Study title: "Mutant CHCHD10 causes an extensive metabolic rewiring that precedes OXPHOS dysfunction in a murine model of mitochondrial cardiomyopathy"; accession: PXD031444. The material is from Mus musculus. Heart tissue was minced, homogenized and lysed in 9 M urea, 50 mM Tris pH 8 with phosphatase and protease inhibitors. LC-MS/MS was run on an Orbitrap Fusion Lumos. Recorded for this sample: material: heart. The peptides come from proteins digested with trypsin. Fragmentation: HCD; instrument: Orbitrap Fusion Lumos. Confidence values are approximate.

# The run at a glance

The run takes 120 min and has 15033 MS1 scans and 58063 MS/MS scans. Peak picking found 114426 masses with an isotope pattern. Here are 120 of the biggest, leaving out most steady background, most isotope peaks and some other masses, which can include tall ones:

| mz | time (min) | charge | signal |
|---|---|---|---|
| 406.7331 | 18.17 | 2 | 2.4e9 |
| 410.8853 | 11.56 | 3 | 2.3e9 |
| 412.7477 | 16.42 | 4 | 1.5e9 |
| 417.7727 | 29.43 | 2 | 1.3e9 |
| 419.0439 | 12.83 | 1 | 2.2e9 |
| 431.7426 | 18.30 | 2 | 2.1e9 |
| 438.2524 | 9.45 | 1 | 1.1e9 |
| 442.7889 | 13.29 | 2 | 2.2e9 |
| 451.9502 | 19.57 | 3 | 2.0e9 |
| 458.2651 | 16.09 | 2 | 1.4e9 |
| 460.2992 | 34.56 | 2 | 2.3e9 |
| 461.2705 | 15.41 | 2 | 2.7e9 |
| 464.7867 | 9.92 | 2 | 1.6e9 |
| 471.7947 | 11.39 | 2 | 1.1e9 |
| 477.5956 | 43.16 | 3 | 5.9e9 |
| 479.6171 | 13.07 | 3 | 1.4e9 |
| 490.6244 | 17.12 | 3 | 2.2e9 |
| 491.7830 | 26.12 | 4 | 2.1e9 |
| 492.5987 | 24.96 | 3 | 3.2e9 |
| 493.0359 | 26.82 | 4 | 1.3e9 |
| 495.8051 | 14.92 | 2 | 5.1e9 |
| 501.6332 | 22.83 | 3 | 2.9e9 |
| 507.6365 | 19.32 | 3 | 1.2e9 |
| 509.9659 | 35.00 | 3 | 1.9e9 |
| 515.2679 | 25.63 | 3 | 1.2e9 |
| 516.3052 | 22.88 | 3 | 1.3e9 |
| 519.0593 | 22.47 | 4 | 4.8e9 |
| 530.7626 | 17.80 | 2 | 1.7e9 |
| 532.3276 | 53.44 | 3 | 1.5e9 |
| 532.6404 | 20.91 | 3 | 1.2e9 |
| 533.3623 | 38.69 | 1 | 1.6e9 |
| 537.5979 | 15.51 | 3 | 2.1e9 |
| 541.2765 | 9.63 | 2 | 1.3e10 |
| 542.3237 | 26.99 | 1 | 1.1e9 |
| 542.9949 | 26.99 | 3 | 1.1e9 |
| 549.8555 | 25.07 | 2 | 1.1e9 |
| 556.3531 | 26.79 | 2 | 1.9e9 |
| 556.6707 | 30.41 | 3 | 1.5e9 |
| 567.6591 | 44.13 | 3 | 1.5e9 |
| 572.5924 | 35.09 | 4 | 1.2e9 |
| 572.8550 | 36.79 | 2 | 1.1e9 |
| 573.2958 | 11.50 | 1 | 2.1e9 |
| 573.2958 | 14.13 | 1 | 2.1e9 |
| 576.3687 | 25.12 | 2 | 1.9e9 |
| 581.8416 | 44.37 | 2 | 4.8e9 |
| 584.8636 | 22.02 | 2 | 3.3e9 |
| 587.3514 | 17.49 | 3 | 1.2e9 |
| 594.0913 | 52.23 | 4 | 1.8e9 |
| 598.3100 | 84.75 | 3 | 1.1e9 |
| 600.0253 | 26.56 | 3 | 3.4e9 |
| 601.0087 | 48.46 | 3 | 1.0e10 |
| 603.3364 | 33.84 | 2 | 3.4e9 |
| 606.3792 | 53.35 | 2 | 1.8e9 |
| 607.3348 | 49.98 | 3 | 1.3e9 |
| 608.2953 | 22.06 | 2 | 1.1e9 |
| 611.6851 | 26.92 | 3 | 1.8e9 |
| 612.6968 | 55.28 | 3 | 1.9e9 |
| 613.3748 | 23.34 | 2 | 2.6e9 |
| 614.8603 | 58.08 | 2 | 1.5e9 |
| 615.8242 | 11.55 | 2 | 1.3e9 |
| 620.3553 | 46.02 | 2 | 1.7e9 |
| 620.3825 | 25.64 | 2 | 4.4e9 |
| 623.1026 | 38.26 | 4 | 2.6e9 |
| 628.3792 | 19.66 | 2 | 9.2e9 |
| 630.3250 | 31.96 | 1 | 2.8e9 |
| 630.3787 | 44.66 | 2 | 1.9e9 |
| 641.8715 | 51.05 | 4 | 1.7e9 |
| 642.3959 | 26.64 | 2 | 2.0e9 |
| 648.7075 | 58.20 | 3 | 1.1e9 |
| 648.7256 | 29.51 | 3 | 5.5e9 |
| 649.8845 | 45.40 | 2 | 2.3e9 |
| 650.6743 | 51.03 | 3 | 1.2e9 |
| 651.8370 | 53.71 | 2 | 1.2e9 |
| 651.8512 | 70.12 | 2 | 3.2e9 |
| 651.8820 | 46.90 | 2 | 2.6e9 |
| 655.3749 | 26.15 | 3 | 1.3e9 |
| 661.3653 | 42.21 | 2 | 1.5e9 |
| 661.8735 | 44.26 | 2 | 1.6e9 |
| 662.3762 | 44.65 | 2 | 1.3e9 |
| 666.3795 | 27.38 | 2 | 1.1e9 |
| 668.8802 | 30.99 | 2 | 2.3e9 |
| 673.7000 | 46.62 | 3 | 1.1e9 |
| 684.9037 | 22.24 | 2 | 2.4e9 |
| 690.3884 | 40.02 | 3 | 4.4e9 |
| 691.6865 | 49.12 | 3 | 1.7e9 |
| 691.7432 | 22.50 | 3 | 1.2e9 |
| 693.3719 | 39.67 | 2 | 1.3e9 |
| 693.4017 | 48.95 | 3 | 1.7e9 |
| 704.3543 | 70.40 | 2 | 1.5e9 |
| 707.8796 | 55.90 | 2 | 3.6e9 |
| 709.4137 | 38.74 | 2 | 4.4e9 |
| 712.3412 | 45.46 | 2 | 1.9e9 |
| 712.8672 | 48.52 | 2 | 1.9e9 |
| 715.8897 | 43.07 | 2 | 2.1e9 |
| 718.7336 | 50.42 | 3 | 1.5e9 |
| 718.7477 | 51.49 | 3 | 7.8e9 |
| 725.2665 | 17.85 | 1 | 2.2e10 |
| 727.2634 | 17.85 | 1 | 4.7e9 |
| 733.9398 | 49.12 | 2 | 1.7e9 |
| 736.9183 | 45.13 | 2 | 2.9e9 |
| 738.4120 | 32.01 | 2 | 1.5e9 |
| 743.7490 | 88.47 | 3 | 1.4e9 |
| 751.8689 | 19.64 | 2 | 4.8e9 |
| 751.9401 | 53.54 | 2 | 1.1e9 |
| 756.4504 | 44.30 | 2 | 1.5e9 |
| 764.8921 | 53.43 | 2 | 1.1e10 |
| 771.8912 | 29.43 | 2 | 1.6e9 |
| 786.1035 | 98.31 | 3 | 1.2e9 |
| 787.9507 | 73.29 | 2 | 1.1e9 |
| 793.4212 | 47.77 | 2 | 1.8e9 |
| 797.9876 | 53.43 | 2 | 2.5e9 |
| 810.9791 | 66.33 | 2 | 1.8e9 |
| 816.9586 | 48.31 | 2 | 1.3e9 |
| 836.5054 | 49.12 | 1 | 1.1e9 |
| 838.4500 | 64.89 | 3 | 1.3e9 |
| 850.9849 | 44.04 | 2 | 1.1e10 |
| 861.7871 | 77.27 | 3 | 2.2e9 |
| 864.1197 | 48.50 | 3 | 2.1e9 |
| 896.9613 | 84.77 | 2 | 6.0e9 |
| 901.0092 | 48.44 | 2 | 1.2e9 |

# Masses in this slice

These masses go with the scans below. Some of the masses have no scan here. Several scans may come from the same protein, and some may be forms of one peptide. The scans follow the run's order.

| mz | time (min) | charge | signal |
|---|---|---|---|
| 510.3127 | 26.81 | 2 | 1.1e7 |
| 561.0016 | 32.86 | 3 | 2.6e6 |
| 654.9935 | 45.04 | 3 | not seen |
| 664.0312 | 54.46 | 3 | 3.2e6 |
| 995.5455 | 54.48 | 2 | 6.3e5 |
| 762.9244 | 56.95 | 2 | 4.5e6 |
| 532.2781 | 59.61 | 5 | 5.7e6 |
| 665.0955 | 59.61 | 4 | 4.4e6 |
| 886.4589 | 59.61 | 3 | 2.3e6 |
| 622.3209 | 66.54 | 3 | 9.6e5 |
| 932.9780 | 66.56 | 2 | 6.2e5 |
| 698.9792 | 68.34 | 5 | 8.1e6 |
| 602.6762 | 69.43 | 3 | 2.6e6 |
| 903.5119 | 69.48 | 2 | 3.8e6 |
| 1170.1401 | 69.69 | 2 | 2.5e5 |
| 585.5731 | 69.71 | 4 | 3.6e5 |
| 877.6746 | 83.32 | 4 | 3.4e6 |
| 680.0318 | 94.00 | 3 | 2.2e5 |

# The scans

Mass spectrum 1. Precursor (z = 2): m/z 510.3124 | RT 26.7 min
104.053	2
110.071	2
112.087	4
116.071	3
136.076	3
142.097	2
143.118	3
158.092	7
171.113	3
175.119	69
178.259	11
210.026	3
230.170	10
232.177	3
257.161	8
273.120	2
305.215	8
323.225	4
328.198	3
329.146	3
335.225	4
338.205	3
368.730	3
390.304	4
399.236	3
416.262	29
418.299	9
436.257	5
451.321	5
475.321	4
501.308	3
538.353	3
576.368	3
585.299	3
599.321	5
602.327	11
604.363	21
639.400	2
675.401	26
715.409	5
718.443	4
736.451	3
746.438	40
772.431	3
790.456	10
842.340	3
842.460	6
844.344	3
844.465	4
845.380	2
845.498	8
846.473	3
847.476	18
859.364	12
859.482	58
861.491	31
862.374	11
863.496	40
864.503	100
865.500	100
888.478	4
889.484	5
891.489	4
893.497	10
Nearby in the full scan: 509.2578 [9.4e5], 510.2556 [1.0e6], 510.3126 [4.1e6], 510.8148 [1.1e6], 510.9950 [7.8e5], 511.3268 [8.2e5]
Candidate: [TMTpro]-LGEAAVR (confidence 98%)
What each peak is:
- immonium R-17, 112.087
- y1-17, 158.092
- y1, 175.119
- y2-17, 257.161
- whole tag, 305.215
- y3-17, 328.198
- int. GEAA, 329.146
- a1, 390.304
- y4-17, 399.236
- y4, 416.262
- b1, 418.299
- b2, 475.321
- parent-18(2+), 501.308
- a3, 576.368
- y6-17, 585.299
- y6, 602.327
- b3, 604.363
- b4, 675.401
- a5, 718.443
- b5, 746.438

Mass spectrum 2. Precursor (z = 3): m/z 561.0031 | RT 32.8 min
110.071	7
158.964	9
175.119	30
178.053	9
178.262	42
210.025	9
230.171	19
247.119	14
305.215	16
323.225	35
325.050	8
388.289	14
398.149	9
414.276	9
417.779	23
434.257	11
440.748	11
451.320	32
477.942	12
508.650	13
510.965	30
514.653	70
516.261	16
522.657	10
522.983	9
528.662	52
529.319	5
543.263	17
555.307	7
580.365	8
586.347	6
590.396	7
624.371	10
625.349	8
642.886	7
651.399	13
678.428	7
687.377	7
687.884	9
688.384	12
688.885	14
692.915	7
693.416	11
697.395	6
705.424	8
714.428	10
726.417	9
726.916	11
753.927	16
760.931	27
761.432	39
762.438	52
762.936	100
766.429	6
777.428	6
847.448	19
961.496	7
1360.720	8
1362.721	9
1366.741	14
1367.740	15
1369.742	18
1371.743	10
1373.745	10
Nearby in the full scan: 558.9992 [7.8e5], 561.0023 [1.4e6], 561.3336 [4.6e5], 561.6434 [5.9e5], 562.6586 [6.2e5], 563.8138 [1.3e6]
Candidate: [TMTpro]-ELGGADNIRK[TMTpro] (confidence 90%)
What each peak is:
- whole tag, 305.215
- y4(2+), 417.779
- b1, 434.257
- y1, 451.320
- b3-18, 586.347
- y2-17, 590.396
- y9(2+), 624.371
- b6, 847.448
- b7, 961.496

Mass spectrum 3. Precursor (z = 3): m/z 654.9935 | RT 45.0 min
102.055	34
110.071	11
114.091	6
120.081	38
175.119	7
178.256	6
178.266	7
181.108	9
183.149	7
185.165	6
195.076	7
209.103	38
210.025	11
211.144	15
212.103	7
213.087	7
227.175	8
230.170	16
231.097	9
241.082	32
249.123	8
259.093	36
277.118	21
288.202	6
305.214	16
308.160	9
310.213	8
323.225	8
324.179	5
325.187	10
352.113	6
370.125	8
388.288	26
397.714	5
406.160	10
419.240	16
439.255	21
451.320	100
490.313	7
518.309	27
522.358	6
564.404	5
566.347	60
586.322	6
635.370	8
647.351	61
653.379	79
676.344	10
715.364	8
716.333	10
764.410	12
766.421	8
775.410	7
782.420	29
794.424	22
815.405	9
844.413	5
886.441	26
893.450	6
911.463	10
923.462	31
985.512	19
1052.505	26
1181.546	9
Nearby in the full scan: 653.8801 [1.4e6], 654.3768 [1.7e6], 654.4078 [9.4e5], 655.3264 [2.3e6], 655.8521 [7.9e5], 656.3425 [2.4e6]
Candidate: HAPLVEFEEEESDK[TMTpro] (confidence 99%)
What each peak is:
- immonium E, 102.055
- immonium H, 110.071
- immonium F, 120.081
- a2, 181.108
- int. PL-28, 183.149
- b2, 209.103
- int. PL, 211.144
- int. EE-28, 231.097
- int. EE-18, 241.082
- int. EF-28, 249.123
- int. EE, 259.093
- int. EF, 277.118
- whole tag, 305.214
- int. PLV, 310.213
- b6(2+), 324.179
- b7(2+), 397.714
- int. EFE, 406.160
- b4, 419.240
- int. PLVE, 439.255
- y1, 451.320
- a5, 490.313
- b5, 518.309
- y2, 566.347
- int. PLVEF, 586.322
- y3-18, 635.370
- b6, 647.351
- y3, 653.379
- int. PLVEFE, 715.364
- y4-18, 764.410
- a7, 766.421
- y4, 782.420
- b7, 794.424
- y5-18, 893.450
- y5, 911.463
- b8, 923.462
- b9, 1052.505
- b10, 1181.546

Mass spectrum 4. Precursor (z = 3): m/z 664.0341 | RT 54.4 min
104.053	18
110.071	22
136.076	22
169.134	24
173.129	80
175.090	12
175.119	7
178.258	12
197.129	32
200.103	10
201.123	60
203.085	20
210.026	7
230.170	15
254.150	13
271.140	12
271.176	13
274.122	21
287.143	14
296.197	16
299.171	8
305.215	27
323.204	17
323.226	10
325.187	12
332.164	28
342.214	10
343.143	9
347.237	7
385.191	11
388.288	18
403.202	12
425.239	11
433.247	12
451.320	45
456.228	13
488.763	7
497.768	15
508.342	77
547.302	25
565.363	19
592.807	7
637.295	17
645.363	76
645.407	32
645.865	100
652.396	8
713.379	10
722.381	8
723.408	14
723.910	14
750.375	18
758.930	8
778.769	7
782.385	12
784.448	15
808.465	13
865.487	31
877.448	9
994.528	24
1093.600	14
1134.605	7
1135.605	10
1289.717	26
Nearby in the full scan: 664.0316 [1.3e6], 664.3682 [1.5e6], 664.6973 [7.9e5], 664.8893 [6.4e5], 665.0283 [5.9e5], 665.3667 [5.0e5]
Candidate: SIMAAAGVPVVEGYHGK[TMTpro] (confidence 99%)
What each peak is:
- immonium M, 104.053
- immonium H, 110.071
- immonium Y, 136.076
- int. VP-28, 169.134
- a2, 173.129
- int. MA-28, 175.090
- int. VP, 197.129
- int. AAG, 200.103
- b2, 201.123
- int. MA, 203.085
- int. GVP, 254.150
- int. AAAG, 271.140
- int. MAA, 274.122
- int. VPV, 296.197
- int. AAGV, 299.171
- whole tag, 305.215
- y3(2+), 323.204
- int. AGVP, 325.187
- b3, 332.164
- b4-18, 385.191
- b4, 403.202
- int. PVVE, 425.239
- y5(2+), 433.247
- y1, 451.320
- b5-18, 456.228
- y6-18(2+), 488.763
- y6(2+), 497.768
- y2, 508.342
- y7(2+), 547.302
- y9(2+), 645.363
- y3, 645.407
- y9(2+) M+1, 645.865
- y11(2+), 723.408
- y11(2+) M+1, 723.910
- y12(2+), 758.930
- y4, 808.465
- y5, 865.487
- y6, 994.528
- y7, 1093.600
- y9, 1289.717

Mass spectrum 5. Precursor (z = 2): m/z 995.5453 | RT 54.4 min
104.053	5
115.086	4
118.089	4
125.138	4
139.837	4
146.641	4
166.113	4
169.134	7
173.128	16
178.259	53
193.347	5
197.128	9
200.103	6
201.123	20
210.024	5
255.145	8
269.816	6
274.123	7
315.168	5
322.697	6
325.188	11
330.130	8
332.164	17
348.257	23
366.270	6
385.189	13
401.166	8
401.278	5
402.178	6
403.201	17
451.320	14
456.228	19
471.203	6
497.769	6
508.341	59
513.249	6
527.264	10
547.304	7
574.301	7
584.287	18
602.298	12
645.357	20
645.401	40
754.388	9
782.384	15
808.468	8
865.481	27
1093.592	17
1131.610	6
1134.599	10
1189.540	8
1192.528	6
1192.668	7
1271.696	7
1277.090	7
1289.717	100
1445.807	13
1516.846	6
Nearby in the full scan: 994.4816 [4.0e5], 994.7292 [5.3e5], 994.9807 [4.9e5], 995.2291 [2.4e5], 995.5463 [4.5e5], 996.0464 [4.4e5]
Same neutral mass as scan 4, in a different charge state and at about the same time. The peaks in common include scan 4's y1, y2, y3, y4, y5, y7, y9 and y9(2+).
Candidate: SIMAAAGVPVVEGYHGK[TMTpro] (confidence 99%)
What each peak is:
- immonium M, 104.053
- int. VP-28, 169.134
- a2, 173.128
- int. VP, 197.128
- int. AAG, 200.103
- b2, 201.123
- int. MAA, 274.123
- int. AGVP, 325.188
- b3, 332.164
- b4-18, 385.189
- b4, 403.201
- y1, 451.320
- b5-18, 456.228
- y2, 508.341
- b6-18, 527.264
- a7, 574.301
- b7-18, 584.287
- b7, 602.298
- y9(2+), 645.357
- y3, 645.401
- y4, 808.468
- y5, 865.481
- y7, 1093.592
- y8, 1192.668
- y9-18, 1271.696
- y9, 1289.717
- y11, 1445.807
- y12, 1516.846

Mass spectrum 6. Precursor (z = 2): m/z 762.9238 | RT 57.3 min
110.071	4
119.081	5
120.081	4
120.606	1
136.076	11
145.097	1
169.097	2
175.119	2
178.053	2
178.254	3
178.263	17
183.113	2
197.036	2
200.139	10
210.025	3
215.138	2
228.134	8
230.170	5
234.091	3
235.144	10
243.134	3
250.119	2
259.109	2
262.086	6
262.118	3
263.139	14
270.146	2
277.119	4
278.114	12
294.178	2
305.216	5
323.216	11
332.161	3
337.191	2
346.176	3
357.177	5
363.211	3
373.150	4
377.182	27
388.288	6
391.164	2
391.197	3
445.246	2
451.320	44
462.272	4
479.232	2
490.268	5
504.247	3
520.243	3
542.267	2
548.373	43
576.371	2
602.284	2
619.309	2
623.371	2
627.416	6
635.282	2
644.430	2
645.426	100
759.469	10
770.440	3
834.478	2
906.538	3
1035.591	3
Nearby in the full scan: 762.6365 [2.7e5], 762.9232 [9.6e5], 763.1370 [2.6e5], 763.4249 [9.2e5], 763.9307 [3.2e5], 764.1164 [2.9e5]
Candidate: VYNIEFNPPK[TMTpro] (confidence 99%)
What each peak is:
- immonium F, 120.081
- immonium Y, 136.076
- int. NI-28, 200.139
- int. IE-28, 215.138
- int. NI, 228.134
- a2, 235.144
- int. IE, 243.134
- int. YN-28, 250.119
- int. EF-18, 259.109
- int. FN, 262.118
- b2, 263.139
- int. EF, 277.119
- int. YN, 278.114
- whole tag, 305.216
- int. NIE, 357.177
- int. EFN-18, 373.150
- b3, 377.182
- int. EFN, 391.164
- int. YNI, 391.197
- y1, 451.320
- a4, 462.272
- b4, 490.268
- int. NIEF, 504.247
- int. YNIE, 520.243
- y2, 548.373
- b5-17, 602.284
- b5, 619.309
- y3-18, 627.416
- y3, 645.426
- y4, 759.469
- y5, 906.538

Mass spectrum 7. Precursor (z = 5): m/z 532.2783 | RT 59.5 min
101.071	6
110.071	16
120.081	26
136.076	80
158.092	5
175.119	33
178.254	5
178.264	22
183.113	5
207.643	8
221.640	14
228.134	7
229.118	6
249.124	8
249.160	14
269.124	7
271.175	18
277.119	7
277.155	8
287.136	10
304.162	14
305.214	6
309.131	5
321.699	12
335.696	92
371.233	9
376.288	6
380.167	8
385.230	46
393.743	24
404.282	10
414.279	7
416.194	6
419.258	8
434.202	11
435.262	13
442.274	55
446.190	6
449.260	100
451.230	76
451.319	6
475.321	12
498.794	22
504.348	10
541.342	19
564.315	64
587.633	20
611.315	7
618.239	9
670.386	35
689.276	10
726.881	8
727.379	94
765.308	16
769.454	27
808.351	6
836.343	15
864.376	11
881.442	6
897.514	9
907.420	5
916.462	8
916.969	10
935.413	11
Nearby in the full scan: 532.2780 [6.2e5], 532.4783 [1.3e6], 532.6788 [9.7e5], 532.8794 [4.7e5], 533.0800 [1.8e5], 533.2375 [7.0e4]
Candidate: [TMTpro]-HVEVQVFGDHHGNAVYLFER (confidence 99%)
What each peak is:
- immonium Q, 101.071
- immonium H, 110.071
- immonium F, 120.081
- immonium Y, 136.076
- y1-17, 158.092
- y1, 175.119
- b1(2+), 221.640
- int. VQ, 228.134
- int. VE, 229.118
- int. FE-28, 249.124
- int. YL-28, 249.160
- b2(2+), 271.175
- int. FE, 277.119
- int. YL, 277.155
- y2-17, 287.136
- y2, 304.162
- whole tag, 305.214
- int. HGN, 309.131
- b3(2+), 335.696
- int. HGNA, 380.167
- b4(2+), 385.230
- a1, 414.279
- y3-17, 434.202
- b1, 442.274
- int. HHGN, 446.190
- b5(2+), 449.260
- y3, 451.230
- b6(2+), 498.794
- b2, 541.342
- y4, 564.315
- b13(3+), 587.633
- b14(3+), 611.315
- b3, 670.386
- b10(2+), 726.881
- y5, 727.379
- b4, 769.454
- b5, 897.514
- b14(2+), 916.462
- b14(2+) M+1, 916.969

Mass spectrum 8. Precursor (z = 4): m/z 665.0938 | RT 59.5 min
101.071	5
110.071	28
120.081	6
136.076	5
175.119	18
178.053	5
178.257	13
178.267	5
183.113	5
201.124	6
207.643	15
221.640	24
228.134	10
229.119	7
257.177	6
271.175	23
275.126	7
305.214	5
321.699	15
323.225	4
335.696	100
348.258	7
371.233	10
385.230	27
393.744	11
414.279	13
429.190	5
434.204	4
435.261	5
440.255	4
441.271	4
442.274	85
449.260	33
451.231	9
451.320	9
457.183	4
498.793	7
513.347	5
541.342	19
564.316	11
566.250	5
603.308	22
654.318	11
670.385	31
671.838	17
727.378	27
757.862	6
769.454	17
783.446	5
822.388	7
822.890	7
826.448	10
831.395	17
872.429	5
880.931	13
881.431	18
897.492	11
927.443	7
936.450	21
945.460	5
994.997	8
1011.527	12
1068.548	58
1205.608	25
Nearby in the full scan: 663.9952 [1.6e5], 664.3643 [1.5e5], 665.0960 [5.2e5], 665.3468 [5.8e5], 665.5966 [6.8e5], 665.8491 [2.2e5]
The same neutral mass as scan 7, in a different charge state and at about the same time. Recurring here: scan 7's b4, b4(2+), b5(2+), b6(2+), y1, y3, y4 and y5.
Candidate: [TMTpro]-HVEVQVFGDHHGNAVYLFER (confidence 99%)
What each peak is:
- immonium Q, 101.071
- immonium H, 110.071
- immonium F, 120.081
- immonium Y, 136.076
- y1, 175.119
- int. VE-28, 201.124
- b1(2+), 221.640
- int. VQ, 228.134
- int. VE, 229.119
- b2(2+), 271.175
- int. HH, 275.126
- whole tag, 305.214
- b3(2+), 335.696
- b4(2+), 385.230
- a1, 414.279
- y3-17, 434.204
- b5-18(2+), 440.255
- b1, 442.274
- b5(2+), 449.260
- y3, 451.231
- int. FGDH, 457.183
- b6(2+), 498.793
- a2, 513.347
- b2, 541.342
- y4, 564.316
- y10(2+), 603.308
- b3, 670.385
- y11(2+), 671.838
- y5, 727.378
- y13(2+), 757.862
- b4, 769.454
- y14-18(2+), 822.388
- y14-17(2+), 822.890
- y6, 826.448
- y14(2+), 831.395
- b13-17(2+), 872.429
- y7, 897.492
- y16-17(2+), 936.450
- y8, 1011.527
- y9, 1068.548
- y10, 1205.608

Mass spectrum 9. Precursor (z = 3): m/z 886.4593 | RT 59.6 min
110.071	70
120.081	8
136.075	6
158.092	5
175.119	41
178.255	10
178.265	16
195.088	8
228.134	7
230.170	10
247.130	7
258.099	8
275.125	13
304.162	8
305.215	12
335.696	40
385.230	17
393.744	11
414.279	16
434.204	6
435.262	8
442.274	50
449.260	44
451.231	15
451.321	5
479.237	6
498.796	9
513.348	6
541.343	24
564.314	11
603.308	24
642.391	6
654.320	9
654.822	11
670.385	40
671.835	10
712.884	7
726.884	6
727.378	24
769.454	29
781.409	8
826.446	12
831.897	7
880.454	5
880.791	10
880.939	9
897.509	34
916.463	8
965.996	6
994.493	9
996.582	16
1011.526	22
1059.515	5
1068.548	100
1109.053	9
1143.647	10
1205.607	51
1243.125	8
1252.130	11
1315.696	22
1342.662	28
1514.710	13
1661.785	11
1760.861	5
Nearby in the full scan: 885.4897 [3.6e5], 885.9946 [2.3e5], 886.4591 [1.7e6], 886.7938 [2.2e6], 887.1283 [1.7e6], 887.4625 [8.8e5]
The same neutral mass as scan 7, at another charge and at about the same time. The peaks in common include that scan's b6(2+), b10(2+), b14(2+), y1, y2, y3, y4 and y5.
Candidate: [TMTpro]-HVEVQVFGDHHGNAVYLFER (confidence 99%)
What each peak is:
- immonium H, 110.071
- immonium F, 120.081
- immonium Y, 136.075
- y1-17, 158.092
- y1, 175.119
- int. HG, 195.088
- int. VQ, 228.134
- int. HH-28, 247.130
- int. HH, 275.125
- y2, 304.162
- whole tag, 305.215
- b3(2+), 335.696
- b4(2+), 385.230
- a1, 414.279
- y3-17, 434.204
- b1, 442.274
- b5(2+), 449.260
- y3, 451.231
- b6(2+), 498.796
- a2, 513.348
- b2, 541.343
- y4, 564.314
- y10(2+), 603.308
- a3, 642.391
- b3, 670.385
- y11(2+), 671.835
- b10(2+), 726.884
- y5, 727.378
- b4, 769.454
- y6, 826.446
- parent-18(3+), 880.454
- parent-18(3+) M+1, 880.791
- b13(2+), 880.939
- b5, 897.509
- b14(2+), 916.463
- b15(2+), 965.996
- y17(2+), 994.493
- b6, 996.582
- y8, 1011.526
- y9, 1068.548
- b7, 1143.647
- y10, 1205.607
- b9, 1315.696
- y11, 1342.662
- y13, 1514.710
- y14, 1661.785

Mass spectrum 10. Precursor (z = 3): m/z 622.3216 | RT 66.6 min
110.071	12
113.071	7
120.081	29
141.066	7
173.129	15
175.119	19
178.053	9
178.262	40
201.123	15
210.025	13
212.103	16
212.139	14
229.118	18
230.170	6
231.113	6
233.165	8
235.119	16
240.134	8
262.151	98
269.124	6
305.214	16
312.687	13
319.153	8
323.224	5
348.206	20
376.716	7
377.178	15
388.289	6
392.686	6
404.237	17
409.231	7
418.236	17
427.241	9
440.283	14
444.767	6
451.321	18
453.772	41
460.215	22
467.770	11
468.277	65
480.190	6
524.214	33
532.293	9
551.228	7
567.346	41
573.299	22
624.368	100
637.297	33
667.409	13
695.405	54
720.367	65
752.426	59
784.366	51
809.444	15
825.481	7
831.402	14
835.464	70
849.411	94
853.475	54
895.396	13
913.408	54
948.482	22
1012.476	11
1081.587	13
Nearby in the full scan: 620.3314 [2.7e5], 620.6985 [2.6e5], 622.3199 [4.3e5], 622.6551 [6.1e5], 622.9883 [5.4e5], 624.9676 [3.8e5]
Candidate: [TMTpro]-YVGAGTVEFIM[Oxidation]DSR (confidence 99%)
What each peak is:
- immonium F, 120.081
- int. TV-28, 173.129
- y1, 175.119
- int. TV, 201.123
- int. VE, 229.118
- y2, 262.151
- whole tag, 305.214
- y5(2+), 319.153
- y3, 377.178
- y6(2+), 392.686
- a1, 440.283
- y4-64, 460.215
- b1, 468.277
- y4, 524.214
- b2, 567.346
- y5-64, 573.299
- b3, 624.368
- y5, 637.297
- a4, 667.409
- b4, 695.405
- y6-64, 720.367
- b5, 752.426
- y6, 784.366
- a6, 825.481
- b6-18, 835.464
- y7-64, 849.411
- b6, 853.475
- y7-18, 895.396
- y7, 913.408
- y8-64, 948.482
- y8, 1012.476
- b8, 1081.587

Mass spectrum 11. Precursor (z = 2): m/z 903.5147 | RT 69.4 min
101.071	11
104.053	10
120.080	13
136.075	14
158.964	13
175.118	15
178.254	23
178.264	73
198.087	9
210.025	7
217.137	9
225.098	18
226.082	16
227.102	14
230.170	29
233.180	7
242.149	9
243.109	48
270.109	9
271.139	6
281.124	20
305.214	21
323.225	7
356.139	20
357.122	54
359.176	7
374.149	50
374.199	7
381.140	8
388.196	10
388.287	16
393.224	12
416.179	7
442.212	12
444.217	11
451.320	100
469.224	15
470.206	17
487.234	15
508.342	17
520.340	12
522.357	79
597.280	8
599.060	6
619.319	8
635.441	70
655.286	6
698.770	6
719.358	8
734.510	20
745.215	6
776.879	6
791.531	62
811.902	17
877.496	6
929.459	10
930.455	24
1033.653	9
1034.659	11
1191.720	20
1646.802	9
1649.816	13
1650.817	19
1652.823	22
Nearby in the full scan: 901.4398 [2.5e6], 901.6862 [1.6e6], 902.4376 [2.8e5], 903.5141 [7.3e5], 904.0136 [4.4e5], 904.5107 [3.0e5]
Candidate: QNMLQGTEIGVLAK[TMTpro] (confidence 99%)
What each peak is:
- a1, 101.071
- immonium M, 104.053
- b2-18, 225.098
- b2-17, 226.082
- int. LQ, 242.149
- b2, 243.109
- whole tag, 305.214
- b3-18, 356.139
- b3-17, 357.122
- int. NML, 359.176
- b3, 374.149
- int. QGTE, 416.179
- y1, 451.320
- b4-18, 469.224
- b4-17, 470.206
- b4, 487.234
- y2, 522.357
- b5-18, 597.280
- y3, 635.441
- b6-17, 655.286
- y4, 734.510
- y5, 791.531
- y7, 1033.653
- y7 M+1, 1034.659
- y9, 1191.720

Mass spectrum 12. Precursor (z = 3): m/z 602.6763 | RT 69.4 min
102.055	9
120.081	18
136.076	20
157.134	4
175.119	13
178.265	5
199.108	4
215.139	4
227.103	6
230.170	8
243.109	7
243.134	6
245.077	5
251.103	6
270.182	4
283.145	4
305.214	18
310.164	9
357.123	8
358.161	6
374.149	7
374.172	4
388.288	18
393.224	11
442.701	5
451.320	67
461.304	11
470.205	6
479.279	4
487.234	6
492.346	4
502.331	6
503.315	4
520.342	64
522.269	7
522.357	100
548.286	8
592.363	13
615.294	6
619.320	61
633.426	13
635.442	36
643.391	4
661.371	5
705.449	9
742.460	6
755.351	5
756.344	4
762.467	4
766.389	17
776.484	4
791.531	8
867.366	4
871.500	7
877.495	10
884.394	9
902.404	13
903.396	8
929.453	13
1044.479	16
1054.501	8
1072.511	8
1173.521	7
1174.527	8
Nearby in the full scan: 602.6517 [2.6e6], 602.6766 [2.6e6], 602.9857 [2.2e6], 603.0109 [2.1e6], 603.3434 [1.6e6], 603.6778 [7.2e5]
The same neutral mass as scan 11, at another charge and at about the same time. The peaks in common include scan 11's b2, b3, b4, y1, y2, y3 and y5.
Candidate: QNMLQGTEIGVLAK[TMTpro] (confidence 99%)
What each peak is:
- immonium E, 102.055
- b2, 243.109
- int. IGV, 270.182
- whole tag, 305.214
- b3-17, 357.123
- b3, 374.149
- y1, 451.320
- b4-17, 470.205
- b4, 487.234
- y2, 522.357
- b5, 615.294
- y3, 635.442
- b7-18, 755.351
- y5, 791.531
- b8-18, 884.394
- b8, 902.404
- b10-18, 1054.501
- b10, 1072.511

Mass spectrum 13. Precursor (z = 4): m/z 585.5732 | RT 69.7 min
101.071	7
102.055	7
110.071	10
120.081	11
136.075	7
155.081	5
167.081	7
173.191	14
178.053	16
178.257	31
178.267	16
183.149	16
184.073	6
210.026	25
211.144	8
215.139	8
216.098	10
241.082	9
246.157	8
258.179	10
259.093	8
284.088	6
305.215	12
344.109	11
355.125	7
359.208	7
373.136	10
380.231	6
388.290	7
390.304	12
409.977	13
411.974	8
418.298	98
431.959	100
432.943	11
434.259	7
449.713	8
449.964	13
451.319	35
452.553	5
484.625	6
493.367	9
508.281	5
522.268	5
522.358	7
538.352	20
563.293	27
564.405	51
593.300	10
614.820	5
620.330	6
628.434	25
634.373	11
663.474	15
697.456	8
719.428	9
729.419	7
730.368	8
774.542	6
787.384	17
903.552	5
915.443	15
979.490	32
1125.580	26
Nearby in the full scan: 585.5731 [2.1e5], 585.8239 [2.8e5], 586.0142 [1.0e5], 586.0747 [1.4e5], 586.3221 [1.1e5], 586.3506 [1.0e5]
Candidate: [TMTpro]-IPLSQEEIPLQGHAFEAR (confidence 99%)
What each peak is:
- immonium Q, 101.071
- immonium E, 102.055
- immonium H, 110.071
- immonium F, 120.081
- y2, 246.157
- whole tag, 305.215
- a1, 390.304
- b1, 418.298
- y8-17(2+), 449.713
- y4, 522.268
- y10(2+), 563.293
- y5, 593.300
- b3, 628.434
- b4-18, 697.456
- y6, 730.368
- y7, 787.384
- y8, 915.443
- y10, 1125.580

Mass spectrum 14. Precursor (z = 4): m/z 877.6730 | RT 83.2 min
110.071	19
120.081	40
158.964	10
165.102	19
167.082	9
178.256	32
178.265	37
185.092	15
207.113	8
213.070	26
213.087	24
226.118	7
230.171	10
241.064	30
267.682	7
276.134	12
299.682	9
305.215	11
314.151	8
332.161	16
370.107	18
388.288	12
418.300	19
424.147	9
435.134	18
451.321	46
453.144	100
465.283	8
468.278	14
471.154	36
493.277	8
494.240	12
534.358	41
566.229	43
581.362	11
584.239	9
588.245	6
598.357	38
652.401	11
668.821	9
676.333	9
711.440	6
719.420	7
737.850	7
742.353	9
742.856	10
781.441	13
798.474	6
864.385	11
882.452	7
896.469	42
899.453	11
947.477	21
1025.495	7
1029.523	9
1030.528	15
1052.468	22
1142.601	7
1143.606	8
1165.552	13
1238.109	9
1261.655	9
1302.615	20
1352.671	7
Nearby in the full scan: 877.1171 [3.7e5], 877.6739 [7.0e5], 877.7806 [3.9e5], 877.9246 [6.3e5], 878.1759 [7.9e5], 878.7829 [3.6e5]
Candidate: [TMTpro]-IYAEDPDNNFMPGAGPLVHLSTPSADMSTR (confidence 90%)
What each peak is:
- immonium H, 110.071
- immonium F, 120.081
- int. PGA, 226.118
- whole tag, 305.215
- b1, 418.300
- int. PGAGPL, 493.277
- y4, 494.240
- b2, 581.362
- int. PDNNF, 588.245
- b3, 652.401
- b4, 781.441
- y8, 864.385
- b5, 896.469
- y19(2+), 947.477
- y10, 1052.468
- y11, 1165.552
- y12, 1302.615

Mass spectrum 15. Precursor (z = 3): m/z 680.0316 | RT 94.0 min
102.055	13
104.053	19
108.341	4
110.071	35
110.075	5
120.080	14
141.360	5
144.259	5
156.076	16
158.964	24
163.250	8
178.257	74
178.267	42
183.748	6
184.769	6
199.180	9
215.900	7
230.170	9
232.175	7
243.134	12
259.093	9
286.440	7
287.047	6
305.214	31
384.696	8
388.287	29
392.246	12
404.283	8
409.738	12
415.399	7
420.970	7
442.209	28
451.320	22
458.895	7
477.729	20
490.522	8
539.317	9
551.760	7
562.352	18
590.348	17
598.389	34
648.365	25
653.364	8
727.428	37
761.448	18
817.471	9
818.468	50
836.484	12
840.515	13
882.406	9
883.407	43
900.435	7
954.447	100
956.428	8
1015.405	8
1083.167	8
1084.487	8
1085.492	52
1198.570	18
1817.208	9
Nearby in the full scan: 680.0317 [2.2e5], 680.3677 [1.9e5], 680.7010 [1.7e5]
Candidate: [TMTpro]-SFNDDAMLIEK[TMTpro]F (confidence 99%)
What each peak is:
- immonium E, 102.055
- immonium M, 104.053
- immonium F, 120.080
- whole tag, 305.214
- b1, 392.246
- b2, 539.317
- y2, 598.389
- b3, 653.364
- y3, 727.428
- y4, 840.515
- b5, 883.407
- b6, 954.447
- b7, 1085.492
- b8, 1198.570

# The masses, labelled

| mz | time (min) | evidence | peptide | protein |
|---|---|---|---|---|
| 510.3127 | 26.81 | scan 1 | [TMTpro]-LGEAAVR | Mccc1 |
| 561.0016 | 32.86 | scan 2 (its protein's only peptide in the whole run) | [TMTpro]-ELGGADNIRK[TMTpro] | Arl15 (rests on one peptide) |
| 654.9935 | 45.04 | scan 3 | HAPLVEFEEEESDK[TMTpro] | Mccc1 |
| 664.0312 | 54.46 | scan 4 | SIMAAAGVPVVEGYHGK[TMTpro] | Mccc1 |
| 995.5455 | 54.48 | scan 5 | SIMAAAGVPVVEGYHGK[TMTpro] | Mccc1 |
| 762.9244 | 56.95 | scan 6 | VYNIEFNPPK[TMTpro] | Ak3 |
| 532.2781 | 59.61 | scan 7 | [TMTpro]-HVEVQVFGDHHGNAVYLFER | Mccc1 |
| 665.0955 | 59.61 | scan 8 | [TMTpro]-HVEVQVFGDHHGNAVYLFER | Mccc1 |
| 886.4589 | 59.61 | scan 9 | [TMTpro]-HVEVQVFGDHHGNAVYLFER | Mccc1 |
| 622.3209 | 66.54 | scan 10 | [TMTpro]-YVGAGTVEFIM[Oxidation]DSR | Mccc1 |
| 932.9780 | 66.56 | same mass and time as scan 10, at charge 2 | [TMTpro]-YVGAGTVEFIM[Oxidation]DSR | Mccc1 |
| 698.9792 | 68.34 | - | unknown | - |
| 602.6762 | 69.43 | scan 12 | QNMLQGTEIGVLAK[TMTpro] | Ak3 |
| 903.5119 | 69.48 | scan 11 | QNMLQGTEIGVLAK[TMTpro] | Ak3 |
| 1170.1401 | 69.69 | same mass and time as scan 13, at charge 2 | [TMTpro]-IPLSQEEIPLQGHAFEAR | Mccc1 |
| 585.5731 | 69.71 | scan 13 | [TMTpro]-IPLSQEEIPLQGHAFEAR | Mccc1 |
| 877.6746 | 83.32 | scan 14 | [TMTpro]-IYAEDPDNNFMPGAGPLVHLSTPSADMSTR | Mccc1 |
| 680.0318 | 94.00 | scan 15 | [TMTpro]-SFNDDAMLIEK[TMTpro]F | Mccc1 |

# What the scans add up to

- Scans 1, 3, 4, 5, 7, 8, 9, 10, 13, 14 and 15: 8 peptides of Methylcrotonoyl-CoA carboxylase subunit alpha, mitochondrial (Mccc1, Q99MR8). These scans cover residues 164-180, 234-245, 251-270, 298-304, 311-324, 364-411 and 704-717 of its 717 residues.
- Scans 6, 11 and 12: 2 peptides of GTP:AMP phosphotransferase AK3, mitochondrial (Ak3, Q9WTP7). These scans cover residues 44-57 and 137-146 of its 227 residues.